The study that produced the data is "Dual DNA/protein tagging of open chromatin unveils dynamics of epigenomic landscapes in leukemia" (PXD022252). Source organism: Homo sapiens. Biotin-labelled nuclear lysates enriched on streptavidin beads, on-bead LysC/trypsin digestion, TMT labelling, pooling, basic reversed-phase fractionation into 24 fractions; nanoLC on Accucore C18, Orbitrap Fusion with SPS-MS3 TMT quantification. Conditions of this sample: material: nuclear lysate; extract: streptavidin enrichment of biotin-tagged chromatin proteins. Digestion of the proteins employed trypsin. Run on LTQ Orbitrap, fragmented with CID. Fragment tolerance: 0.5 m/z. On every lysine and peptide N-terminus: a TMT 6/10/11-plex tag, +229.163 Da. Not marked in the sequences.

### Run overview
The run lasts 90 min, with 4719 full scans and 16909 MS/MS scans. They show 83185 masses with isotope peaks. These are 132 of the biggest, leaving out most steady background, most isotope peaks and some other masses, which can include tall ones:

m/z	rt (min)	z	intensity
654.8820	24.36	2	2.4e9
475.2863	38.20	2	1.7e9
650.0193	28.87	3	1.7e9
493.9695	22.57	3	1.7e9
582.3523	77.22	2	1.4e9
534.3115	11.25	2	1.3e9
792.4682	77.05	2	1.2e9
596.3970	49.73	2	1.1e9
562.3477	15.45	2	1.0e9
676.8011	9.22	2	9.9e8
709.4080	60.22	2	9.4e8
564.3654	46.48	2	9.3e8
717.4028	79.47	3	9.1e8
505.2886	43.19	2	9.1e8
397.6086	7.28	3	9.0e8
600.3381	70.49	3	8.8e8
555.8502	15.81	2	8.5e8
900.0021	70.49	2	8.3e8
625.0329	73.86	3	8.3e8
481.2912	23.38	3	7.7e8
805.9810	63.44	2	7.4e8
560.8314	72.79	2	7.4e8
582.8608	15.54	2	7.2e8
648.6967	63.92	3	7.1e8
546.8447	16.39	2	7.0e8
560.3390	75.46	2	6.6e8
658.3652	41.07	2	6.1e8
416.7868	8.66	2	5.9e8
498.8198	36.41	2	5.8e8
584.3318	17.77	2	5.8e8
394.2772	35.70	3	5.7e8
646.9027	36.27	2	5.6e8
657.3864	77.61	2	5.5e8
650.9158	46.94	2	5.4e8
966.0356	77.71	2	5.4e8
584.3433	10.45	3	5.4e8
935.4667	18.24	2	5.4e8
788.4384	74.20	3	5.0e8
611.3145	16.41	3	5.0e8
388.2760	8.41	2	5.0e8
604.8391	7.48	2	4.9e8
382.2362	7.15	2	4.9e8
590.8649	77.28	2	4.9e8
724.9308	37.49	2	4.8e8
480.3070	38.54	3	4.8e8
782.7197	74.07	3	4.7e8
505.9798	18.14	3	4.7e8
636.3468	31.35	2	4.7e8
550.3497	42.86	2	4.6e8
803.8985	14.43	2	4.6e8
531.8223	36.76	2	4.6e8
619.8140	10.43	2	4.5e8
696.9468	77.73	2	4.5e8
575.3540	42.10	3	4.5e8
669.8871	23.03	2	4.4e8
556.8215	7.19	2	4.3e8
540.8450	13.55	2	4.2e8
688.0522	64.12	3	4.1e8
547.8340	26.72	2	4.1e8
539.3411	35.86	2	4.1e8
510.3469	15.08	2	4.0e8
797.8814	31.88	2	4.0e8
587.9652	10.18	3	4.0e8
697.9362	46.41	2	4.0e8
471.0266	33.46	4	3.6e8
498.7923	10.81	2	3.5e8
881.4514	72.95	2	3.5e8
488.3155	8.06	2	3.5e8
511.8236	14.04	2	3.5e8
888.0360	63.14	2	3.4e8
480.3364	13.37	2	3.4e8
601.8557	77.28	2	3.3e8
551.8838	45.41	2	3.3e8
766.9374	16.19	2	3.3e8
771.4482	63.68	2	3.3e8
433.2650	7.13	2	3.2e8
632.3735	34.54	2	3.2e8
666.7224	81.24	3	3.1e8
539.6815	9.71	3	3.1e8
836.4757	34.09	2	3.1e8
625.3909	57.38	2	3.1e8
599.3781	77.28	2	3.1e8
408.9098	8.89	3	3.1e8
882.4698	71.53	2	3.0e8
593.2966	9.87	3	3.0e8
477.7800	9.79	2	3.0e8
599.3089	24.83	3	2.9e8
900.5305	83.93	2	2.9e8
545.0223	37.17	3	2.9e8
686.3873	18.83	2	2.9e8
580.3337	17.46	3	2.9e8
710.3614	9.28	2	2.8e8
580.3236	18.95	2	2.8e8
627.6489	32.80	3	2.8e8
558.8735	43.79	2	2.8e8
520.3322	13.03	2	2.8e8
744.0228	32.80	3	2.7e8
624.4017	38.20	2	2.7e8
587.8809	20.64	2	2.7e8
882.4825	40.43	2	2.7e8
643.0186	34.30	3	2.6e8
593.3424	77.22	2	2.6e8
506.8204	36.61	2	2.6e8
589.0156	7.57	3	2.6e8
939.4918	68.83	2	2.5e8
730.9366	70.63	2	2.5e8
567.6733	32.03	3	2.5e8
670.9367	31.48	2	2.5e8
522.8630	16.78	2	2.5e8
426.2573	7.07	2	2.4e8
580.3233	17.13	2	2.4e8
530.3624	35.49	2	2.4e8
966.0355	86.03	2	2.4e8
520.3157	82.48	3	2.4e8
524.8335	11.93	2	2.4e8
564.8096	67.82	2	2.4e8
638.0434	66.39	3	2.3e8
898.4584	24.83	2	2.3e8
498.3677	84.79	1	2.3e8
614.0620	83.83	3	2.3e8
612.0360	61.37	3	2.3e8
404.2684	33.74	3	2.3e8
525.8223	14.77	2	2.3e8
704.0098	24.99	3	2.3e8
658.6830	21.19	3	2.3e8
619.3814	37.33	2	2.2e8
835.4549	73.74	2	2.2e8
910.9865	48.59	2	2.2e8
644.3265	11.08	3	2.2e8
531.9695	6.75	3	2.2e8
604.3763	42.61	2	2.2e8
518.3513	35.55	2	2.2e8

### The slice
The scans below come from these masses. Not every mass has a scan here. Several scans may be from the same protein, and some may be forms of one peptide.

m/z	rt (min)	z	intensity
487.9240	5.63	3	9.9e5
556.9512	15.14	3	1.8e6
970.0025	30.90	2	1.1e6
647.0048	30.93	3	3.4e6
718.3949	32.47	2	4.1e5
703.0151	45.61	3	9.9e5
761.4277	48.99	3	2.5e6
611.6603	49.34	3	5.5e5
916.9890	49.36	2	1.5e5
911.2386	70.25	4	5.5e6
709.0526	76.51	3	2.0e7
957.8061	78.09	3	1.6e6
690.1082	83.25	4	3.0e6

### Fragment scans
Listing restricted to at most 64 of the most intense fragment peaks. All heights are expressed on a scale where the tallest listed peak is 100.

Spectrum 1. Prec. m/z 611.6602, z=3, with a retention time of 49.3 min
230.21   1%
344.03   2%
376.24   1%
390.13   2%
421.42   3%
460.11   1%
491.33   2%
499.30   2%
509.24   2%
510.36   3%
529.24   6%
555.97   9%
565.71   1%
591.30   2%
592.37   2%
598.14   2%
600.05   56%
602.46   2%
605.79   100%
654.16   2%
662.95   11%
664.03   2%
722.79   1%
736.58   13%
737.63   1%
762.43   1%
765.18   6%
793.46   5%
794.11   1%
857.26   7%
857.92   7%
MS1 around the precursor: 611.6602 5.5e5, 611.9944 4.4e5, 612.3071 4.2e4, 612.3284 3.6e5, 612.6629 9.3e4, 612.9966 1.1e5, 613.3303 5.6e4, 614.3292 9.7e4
Matched peaks:
* 605.79 = p-H2O^3
* 736.58 = b11^2 or y14-H2O^2
* 662.95 = b10^2
* 555.97 = b8^2
* 857.26 = b14^2
* 765.18 = b12^2
* 793.46 = b13^2
* 421.42 = b5^2
* 499.30 = b7^2
* 509.24 = y5
Interpretation: NERPDGVLLTFGGQT, 0.99
Protein: Multifunctional protein CAD (CAD, P27708)

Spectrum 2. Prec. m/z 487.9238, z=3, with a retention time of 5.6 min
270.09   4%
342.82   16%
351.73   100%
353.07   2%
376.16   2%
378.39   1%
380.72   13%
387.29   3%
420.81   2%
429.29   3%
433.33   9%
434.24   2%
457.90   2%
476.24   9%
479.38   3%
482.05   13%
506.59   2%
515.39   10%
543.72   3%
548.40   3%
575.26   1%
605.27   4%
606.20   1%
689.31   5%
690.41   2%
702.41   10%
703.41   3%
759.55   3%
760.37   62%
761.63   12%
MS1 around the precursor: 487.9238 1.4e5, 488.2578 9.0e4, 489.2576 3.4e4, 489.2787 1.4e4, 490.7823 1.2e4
Matched peaks:
* 351.73 = y5^2
* 760.37 = b5
* 342.82 = y5-H2O^2
* 380.72 = b5^2
* 482.05 = p-H2O^3
* 702.41 = y5
* 515.39 = b8^2
* 433.33 = y2
* 689.31 = b4
* 605.27 = y4
* 387.29 = y6^2
* 703.41 = y5 13C
* 548.40 = y3
* 376.16 = y1
* 457.90 = b7^2
* 690.41 = b4 13C
* 434.24 = y2 13C
* 575.26 = b3
* 606.20 = y4 13C
Interpretation: ESENAPGDGK, 0.99
Protein: E3 ubiquitin-protein ligase RBBP6 (RBBP6, Q7Z6E9)

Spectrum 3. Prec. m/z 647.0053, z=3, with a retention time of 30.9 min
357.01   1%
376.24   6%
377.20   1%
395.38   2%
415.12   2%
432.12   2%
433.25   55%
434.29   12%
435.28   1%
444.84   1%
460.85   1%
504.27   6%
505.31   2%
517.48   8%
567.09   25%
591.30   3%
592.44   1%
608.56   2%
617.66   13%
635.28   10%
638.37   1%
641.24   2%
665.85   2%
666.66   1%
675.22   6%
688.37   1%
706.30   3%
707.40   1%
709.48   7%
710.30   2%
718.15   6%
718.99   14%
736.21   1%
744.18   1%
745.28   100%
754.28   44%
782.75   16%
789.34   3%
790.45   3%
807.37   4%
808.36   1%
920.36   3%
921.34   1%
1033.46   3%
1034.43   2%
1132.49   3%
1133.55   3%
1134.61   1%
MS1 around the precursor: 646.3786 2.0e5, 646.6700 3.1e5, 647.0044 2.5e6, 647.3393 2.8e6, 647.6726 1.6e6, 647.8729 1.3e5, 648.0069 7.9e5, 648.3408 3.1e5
Matched peaks:
* 745.28 = b12-H2O^2
* 433.25 = y2
* 754.28 = b12^2
* 567.09 = b8^2 or y9-H2O^2
* 617.66 = b9^2
* 434.29 = y2 13C
* 517.48 = b7^2
* 709.48 = b11-H2O^2
* 504.27 = y3
* 376.24 = y1
* 807.37 = y6
* 1133.55 = y9-NH3
* 1132.49 = b8
* 591.30 = y4
* 706.30 = y5
* 1033.46 = b7
* 920.36 = b6
* 505.31 = y3 13C
* 1034.43 = b7 13C
* 808.36 = y6 13C
* 921.34 = b6 13C
* 592.44 = y4 13C
* 377.20 = y1 13C
* 1134.61 = y9-NH3 13C
* 707.40 = y5 13C
Interpretation: QMENGMLVTDSAGK, 0.99
Protein: Multidrug resistance-associated protein 1 (ABCC1, P33527)

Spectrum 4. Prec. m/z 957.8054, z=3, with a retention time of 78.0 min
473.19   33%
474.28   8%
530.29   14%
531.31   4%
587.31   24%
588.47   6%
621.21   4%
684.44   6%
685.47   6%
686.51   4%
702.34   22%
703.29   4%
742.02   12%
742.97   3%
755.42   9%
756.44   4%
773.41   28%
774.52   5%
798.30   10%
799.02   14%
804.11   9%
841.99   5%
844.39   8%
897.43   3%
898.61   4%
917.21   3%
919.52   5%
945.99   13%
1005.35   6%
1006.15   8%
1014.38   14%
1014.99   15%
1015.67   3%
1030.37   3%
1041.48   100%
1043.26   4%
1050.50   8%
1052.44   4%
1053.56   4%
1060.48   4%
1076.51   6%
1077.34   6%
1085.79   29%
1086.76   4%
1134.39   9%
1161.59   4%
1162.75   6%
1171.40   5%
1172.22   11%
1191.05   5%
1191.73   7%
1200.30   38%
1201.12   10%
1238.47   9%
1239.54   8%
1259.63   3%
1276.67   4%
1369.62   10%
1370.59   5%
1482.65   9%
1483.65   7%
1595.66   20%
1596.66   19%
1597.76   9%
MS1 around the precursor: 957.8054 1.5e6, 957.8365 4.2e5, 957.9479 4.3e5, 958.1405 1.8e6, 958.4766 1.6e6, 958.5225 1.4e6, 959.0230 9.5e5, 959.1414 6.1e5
Matched peaks:
* 1041.48 = b16-H2O^2 or b16-NH3^2
* 1200.30 = b20^2
* 473.19 = y2
* 1085.79 = b17^2
* 773.41 = y6
* 587.31 = y4
* 702.34 = y5
* 1595.66 = b11
* 1596.66 = b11 13C
* 1014.38 = b15^2
* 530.29 = y3
* 742.02 = b10^2
* 798.30 = b11^2
* 1369.62 = b9
* 755.42 = y6-H2O
* 1482.65 = b10
* 1238.47 = b8
* 844.39 = y7
* 474.28 = y2 13C
* 1483.65 = b10 13C
* 1076.51 = b17-H2O^2
* 588.47 = y4 13C
* 774.52 = y6 13C
* 1370.59 = b9 13C
* 841.99 = b12^2
* 1191.05 = b20-H2O^2
* 1060.48 = y9
* 1276.67 = y11
* 703.29 = y5 13C
* 1052.44 = b7
* 621.21 = b3
* 531.31 = y3 13C
* 897.43 = b13-H2O^2
Interpretation: YDIDTNTWMLLSEDTAADGGPK, 0.99
Protein: Muskelin (MKLN1, Q9UL63)

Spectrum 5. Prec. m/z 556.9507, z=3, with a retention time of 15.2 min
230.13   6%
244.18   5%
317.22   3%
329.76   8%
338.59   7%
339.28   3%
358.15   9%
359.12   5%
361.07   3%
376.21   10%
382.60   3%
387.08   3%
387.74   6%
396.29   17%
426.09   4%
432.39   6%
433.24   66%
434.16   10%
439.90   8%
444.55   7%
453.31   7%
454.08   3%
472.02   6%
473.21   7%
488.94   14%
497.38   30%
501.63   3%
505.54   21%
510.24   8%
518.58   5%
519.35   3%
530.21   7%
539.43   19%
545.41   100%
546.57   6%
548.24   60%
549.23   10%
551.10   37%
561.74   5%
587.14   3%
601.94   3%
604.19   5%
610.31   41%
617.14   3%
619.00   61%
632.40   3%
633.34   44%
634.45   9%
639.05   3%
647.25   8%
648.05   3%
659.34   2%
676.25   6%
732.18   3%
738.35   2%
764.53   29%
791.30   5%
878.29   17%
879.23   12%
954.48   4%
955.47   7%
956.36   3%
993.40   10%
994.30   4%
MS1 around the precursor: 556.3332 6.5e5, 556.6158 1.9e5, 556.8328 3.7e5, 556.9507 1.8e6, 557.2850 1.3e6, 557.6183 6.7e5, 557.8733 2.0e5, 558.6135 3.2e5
Matched peaks:
* 433.24 = y2
* 619.00 = b8^2
* 548.24 = y3
* 633.34 = b3
* 551.10 = p-H2O^3
* 497.38 = b6^2
* 878.29 = b5
* 396.29 = y5^2
* 879.23 = b5 13C
* 549.23 = y3 13C
* 434.16 = y2 13C
* 993.40 = b6
* 376.21 = y1
* 634.45 = b3 13C
* 358.15 = b1
* 647.25 = b9^2 or y9-H2O^2
* 453.31 = y6^2
* 338.59 = y4^2
* 530.21 = y3-H2O
* 676.25 = y4
* 791.30 = y5
* 994.30 = b6 13C
* 659.34 = y4-NH3
Interpretation: QFQMNDQDGK, 0.99
Protein: Protein PRRC2B (PRRC2B, Q5JSZ5)

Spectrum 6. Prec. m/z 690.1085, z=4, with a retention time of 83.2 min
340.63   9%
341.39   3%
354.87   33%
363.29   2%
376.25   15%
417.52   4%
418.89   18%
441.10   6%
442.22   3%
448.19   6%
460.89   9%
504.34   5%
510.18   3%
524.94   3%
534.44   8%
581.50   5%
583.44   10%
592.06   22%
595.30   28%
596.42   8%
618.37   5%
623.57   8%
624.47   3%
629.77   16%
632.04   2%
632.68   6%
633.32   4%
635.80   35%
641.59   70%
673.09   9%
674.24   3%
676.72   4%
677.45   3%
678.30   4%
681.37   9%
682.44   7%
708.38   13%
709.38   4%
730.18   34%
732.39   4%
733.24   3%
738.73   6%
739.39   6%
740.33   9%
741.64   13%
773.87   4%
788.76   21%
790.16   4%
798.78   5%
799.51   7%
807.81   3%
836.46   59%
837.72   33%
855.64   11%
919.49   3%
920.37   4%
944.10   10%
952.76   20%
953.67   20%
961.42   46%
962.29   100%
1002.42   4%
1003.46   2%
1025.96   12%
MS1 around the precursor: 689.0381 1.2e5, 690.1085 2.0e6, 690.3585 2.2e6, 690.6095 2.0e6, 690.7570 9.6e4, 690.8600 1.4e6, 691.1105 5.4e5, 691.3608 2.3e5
Matched peaks:
* 641.59 = y9^2
* 836.46 = b5
* 961.42 = y15^2
* 730.18 = b11-H2O^2
* 354.87 = b4^2
* 595.30 = b3
* 592.06 = y8^2
* 788.76 = b12^2
* 418.89 = b5^2
* 376.25 = y1
* 708.38 = b4
* 741.64 = y11^2
* 1025.96 = y16^2
* 855.64 = y13^2
* 460.89 = y6^2
* 534.44 = y7^2
* 596.42 = b3 13C
* 448.19 = b2
* 504.34 = y2
* 618.37 = y3
* 709.38 = b4 13C
* 732.39 = y4
* 920.37 = y6
* 919.49 = b14^2
* 733.24 = y4 13C
Interpretation: AM(ox)FLQPDLDSLVDFSTNNQK, 0.99
Protein: Myb-binding protein 1A (MYBBP1A, Q9BQG0)

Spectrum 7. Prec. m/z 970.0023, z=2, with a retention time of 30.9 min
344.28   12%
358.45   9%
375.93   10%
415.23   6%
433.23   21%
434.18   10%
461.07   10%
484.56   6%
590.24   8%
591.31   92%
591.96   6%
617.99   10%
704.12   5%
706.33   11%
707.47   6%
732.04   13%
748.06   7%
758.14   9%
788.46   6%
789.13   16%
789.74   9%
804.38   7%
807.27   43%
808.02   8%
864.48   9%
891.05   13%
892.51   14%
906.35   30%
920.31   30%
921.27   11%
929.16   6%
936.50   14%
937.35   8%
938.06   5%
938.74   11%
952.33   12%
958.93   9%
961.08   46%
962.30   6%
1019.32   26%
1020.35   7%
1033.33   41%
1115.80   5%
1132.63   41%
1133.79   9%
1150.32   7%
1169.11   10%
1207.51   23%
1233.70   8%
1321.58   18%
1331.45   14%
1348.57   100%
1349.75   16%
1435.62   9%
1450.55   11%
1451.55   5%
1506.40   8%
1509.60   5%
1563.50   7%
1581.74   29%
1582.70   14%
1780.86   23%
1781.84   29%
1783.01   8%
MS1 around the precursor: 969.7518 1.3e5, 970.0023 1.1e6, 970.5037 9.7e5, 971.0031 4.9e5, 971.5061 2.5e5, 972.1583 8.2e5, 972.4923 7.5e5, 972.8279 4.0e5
The same neutral mass as scan 3, at another charge and at about the same time. Recurring here: scan 3's b6, b7, b8, y1, y2, y4, y5 and y6.
Matched peaks:
* 1348.57 = b10
* 591.31 = y4
* 961.08 = p-H2O^2
* 807.27 = y6
* 1033.33 = b7
* 1132.63 = b8
* 920.31 = b6
* 906.35 = y7
* 1581.74 = y13
* 1019.32 = y8
* 1207.51 = y10
* 433.23 = y2
* 1321.58 = y11
* 789.13 = b5
* 1349.75 = b10 13C
* 1331.45 = b10-NH3
* 1582.70 = y13 13C
* 732.04 = b4
* 706.33 = y5
* 921.27 = b6 13C
* 1450.55 = y12
* 461.07 = a2
* 375.93 = y1
* 617.99 = b3
* 1435.62 = b11
* 1133.79 = b8 13C
* 1233.70 = b9
* 590.24 = a3
* 1506.40 = b12
* 1150.32 = y9
* 1020.35 = y8 13C
* 707.47 = y5 13C
* 415.23 = y2-H2O
* 704.12 = a4
* 1451.55 = y12 13C
Interpretation: QMENGMLVTDSAGK, 0.99
Protein: Multidrug resistance-associated protein 1 (ABCC1, P33527)

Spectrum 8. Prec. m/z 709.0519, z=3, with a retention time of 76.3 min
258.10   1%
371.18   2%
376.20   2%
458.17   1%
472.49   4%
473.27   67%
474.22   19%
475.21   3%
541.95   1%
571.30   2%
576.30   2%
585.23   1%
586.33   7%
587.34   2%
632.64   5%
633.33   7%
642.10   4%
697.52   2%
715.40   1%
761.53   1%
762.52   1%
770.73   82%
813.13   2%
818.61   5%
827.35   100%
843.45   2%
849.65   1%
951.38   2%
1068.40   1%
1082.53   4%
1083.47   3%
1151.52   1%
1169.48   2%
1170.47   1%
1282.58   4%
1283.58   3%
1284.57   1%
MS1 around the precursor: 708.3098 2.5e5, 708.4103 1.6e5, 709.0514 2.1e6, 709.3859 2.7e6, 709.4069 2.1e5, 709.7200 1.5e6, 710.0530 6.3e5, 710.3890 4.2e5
Matched peaks:
* 827.35 = b12^2
* 770.73 = b11^2
* 473.27 = y2
* 586.33 = y3
* 632.64 = b9-H2O^2
* 1082.53 = b7
* 1282.58 = b9
* 642.10 = b9^2
* 1283.58 = b9 13C
* 1083.47 = b7 13C
* 587.34 = y3 13C
* 843.45 = y5
* 576.30 = b8-H2O^2
* 951.38 = b6
* 376.20 = y1
* 1169.48 = b8
* 715.40 = y4
* 1170.47 = b8 13C
Interpretation: MLSENFMSLQEIPK, 0.99
Protein: DNA-directed RNA polymerase III subunit RPC3 (POLR3C, Q9BUI4)

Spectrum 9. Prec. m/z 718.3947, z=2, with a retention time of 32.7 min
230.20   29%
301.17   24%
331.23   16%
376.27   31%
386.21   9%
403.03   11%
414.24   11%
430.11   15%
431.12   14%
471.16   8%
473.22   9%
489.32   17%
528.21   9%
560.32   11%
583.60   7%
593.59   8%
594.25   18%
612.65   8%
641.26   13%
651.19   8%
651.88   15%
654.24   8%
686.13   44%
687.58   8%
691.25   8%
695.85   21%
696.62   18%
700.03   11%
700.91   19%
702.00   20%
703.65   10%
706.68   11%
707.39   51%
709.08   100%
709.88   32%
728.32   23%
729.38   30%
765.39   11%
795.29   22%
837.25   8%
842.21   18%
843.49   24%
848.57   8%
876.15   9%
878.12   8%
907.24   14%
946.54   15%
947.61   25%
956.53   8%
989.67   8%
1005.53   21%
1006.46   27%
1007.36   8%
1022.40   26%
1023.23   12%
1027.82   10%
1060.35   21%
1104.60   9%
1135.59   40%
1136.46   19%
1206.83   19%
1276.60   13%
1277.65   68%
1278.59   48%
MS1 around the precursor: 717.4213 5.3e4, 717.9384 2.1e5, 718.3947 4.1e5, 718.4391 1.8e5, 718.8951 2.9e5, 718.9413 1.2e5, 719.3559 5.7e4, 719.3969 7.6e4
Matched peaks:
* 709.08 = p-H2O^2
* 1135.59 = y12
* 376.27 = y3
* 1022.40 = y11
* 301.17 = b1
* 795.29 = y8
* 1005.53 = y11-NH3
* 1136.46 = y12 13C
* 594.25 = y5
* 430.11 = y4-NH3
* 641.26 = b5
* 1023.23 = y11 13C
* 414.24 = b2
* 528.21 = b4
* 386.21 = a2
* 471.16 = b3
* 989.67 = b9
* 651.19 = y6
Interpretation: ALGGLGSGFASNR, 0.98
Protein: Multifunctional protein CAD (CAD, P27708)

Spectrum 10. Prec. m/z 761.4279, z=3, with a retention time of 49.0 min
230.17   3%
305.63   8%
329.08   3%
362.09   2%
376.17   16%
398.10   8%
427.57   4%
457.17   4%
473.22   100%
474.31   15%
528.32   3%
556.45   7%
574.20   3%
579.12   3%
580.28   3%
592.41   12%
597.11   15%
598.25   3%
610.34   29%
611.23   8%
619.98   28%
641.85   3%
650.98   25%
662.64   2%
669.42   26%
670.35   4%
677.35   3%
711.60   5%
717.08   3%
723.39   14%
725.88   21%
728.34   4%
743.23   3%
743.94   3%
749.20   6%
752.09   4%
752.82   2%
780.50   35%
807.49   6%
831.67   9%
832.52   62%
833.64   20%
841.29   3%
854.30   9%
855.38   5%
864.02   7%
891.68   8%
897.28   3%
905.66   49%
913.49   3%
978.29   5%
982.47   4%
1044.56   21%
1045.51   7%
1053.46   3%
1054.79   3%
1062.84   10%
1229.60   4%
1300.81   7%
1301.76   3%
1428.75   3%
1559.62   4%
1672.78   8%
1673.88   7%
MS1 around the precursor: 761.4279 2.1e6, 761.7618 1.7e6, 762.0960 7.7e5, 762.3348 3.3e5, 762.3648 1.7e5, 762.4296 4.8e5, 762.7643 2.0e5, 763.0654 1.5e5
Matched peaks:
* 473.22 = y2
* 832.52 = b5
* 905.66 = b14^2
* 780.50 = b12^2
* 610.34 = y3
* 619.98 = y9^2
* 669.42 = b4
* 650.98 = b10^2
* 725.88 = y11^2
* 1044.56 = b7
* 833.64 = b5 13C
* 376.17 = y1
* 474.31 = y2 13C
* 723.39 = y4
* 592.41 = y3-H2O
* 854.30 = y5
* 611.23 = y3 13C
* 1672.78 = b13
* 305.63 = y3^2
* 1673.88 = b13 13C
* 1045.51 = b7 13C
* 864.02 = y13^2
* 807.49 = y12^2
* 855.38 = y5 13C
* 1229.60 = b9
* 670.35 = b4 13C
* 1559.62 = b12
* 457.17 = b2
* 982.47 = y6
* 1428.75 = b11
* 1053.46 = y7
* 913.49 = y14^2
* 329.08 = b1
* 528.32 = a3
* 677.35 = y10^2
* 641.85 = b10-H2O^2
Interpretation: VQVLYPDGQAQMIHPK, 0.99
Protein: Integrator complex subunit 4 (INTS4, Q96HW7)

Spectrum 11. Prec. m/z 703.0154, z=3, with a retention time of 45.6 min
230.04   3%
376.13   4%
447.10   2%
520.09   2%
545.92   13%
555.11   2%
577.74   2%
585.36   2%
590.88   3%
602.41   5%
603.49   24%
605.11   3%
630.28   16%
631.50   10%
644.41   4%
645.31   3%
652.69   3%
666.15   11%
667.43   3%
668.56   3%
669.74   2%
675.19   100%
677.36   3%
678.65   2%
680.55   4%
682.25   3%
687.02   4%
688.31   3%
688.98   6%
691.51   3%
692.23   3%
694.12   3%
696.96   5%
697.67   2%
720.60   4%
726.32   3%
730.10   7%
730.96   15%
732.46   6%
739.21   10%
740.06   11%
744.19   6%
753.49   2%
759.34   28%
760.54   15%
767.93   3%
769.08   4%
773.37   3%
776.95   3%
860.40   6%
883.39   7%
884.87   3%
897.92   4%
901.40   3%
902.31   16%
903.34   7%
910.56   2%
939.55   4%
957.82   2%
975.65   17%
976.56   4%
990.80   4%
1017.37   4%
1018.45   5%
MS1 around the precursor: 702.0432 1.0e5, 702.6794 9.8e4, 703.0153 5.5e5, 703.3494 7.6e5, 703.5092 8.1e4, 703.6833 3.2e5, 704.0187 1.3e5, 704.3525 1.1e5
Matched peaks: -
Interpretation: unassigned

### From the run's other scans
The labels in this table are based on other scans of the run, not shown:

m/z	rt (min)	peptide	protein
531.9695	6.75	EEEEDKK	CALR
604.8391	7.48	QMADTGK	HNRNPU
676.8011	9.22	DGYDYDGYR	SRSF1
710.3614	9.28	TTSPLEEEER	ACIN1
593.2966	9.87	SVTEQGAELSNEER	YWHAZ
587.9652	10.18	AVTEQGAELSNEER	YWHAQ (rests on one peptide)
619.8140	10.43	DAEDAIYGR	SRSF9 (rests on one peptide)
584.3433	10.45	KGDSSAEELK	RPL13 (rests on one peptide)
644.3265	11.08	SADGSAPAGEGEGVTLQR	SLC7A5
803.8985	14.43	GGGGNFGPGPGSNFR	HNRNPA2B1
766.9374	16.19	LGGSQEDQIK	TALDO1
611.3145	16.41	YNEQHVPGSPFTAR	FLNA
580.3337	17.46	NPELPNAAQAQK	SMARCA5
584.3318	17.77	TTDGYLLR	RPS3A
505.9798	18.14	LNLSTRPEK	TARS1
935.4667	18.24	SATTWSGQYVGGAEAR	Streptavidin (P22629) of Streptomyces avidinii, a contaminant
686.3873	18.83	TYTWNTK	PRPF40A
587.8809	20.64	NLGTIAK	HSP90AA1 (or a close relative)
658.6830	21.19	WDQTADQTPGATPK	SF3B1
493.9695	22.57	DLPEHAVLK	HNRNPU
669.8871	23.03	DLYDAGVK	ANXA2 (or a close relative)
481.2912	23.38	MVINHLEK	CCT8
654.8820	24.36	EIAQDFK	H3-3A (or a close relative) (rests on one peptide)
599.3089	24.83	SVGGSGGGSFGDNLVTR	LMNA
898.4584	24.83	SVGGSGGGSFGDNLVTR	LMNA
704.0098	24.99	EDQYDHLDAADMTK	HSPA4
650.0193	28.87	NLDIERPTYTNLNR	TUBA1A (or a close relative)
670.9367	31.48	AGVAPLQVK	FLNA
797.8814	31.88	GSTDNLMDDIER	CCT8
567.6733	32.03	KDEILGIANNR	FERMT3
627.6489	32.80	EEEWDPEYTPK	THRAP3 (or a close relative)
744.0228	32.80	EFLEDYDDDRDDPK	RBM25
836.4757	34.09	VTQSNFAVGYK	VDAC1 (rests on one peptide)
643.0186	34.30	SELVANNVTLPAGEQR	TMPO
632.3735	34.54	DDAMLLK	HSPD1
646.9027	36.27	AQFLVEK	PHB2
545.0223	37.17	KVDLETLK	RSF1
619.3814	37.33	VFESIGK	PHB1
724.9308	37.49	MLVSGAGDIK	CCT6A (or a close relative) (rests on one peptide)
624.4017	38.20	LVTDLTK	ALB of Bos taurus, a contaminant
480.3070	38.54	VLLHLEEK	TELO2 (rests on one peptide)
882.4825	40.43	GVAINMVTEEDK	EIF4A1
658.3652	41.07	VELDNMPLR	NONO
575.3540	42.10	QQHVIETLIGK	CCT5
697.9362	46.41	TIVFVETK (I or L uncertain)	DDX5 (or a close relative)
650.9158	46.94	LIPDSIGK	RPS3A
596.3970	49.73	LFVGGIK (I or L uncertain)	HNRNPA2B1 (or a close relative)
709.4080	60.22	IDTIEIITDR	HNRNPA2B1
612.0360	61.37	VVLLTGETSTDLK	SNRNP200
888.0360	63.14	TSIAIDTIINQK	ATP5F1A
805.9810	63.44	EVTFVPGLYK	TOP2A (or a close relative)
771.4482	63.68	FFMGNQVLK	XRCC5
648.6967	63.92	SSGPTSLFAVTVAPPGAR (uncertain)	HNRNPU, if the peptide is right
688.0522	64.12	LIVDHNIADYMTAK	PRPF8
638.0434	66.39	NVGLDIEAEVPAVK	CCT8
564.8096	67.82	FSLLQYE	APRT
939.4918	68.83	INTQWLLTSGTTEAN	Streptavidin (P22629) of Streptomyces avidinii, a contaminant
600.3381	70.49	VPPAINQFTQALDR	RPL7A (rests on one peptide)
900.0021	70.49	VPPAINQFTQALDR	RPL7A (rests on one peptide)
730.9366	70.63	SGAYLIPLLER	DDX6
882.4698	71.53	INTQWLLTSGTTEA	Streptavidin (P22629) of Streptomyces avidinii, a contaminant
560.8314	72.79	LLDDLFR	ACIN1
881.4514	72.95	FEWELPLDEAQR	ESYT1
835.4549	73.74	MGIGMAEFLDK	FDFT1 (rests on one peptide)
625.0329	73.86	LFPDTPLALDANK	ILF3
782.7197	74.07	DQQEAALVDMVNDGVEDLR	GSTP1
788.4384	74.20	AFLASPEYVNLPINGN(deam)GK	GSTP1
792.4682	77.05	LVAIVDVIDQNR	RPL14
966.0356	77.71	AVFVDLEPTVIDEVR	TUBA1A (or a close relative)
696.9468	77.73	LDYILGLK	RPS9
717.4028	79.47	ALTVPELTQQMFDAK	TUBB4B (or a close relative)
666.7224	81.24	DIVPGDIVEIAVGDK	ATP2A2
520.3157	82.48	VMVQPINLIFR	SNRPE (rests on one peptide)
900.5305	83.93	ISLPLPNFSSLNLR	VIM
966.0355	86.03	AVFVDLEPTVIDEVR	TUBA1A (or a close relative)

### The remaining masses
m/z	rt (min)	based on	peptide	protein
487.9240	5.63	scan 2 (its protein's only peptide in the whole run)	ESENAPGDGK	RBBP6 (rests on one peptide)
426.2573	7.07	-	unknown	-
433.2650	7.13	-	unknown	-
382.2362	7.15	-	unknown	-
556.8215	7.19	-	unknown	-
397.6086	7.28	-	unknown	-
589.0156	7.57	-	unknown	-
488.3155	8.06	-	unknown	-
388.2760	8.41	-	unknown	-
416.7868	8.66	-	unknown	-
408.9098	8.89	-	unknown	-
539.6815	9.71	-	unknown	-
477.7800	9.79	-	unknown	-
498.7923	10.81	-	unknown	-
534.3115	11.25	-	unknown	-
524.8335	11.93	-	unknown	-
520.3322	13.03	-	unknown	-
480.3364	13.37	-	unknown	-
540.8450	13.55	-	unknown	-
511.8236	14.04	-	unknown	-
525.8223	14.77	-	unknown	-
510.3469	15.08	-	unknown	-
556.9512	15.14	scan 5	QFQMNDQDGK	PRRC2B
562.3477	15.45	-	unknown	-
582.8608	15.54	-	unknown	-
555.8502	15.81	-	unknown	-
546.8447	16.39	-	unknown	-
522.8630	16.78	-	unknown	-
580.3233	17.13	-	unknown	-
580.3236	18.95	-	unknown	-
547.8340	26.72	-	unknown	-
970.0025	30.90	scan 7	QMENGMLVTDSAGK	ABCC1
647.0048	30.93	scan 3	QMENGMLVTDSAGK	ABCC1
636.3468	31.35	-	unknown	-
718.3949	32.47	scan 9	ALGGLGSGFASNR	CAD
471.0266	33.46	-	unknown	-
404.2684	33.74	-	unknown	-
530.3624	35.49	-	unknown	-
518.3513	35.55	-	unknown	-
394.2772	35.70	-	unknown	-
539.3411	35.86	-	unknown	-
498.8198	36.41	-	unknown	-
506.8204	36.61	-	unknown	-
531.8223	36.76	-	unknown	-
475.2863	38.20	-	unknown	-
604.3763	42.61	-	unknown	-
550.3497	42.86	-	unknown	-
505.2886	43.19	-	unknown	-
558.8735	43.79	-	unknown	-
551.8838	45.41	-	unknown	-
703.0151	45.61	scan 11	unknown	-
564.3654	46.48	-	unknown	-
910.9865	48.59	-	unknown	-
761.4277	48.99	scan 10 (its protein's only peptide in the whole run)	VQVLYPDGQAQMIHPK	INTS4 (rests on one peptide)
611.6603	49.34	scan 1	NERPDGVLLTFGGQT	CAD
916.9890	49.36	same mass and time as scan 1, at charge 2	NERPDGVLLTFGGQT	CAD
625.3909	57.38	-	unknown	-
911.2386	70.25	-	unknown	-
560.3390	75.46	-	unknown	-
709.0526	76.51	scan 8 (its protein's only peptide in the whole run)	MLSENFMSLQEIPK	POLR3C (rests on one peptide)
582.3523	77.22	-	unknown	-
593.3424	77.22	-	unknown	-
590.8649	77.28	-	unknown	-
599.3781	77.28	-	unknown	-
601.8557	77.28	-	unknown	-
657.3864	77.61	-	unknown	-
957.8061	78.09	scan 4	YDIDTNTWMLLSEDTAADGGPK	MKLN1
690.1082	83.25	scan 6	AM(ox)FLQPDLDSLVDFSTNNQK	MYBBP1A
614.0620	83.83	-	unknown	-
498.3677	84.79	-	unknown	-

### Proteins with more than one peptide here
- Scans 1 and 9: 2 peptides of Multifunctional protein CAD (CAD, P27708). These scans cover residues 466-480 and 559-571 of its 2225 residues.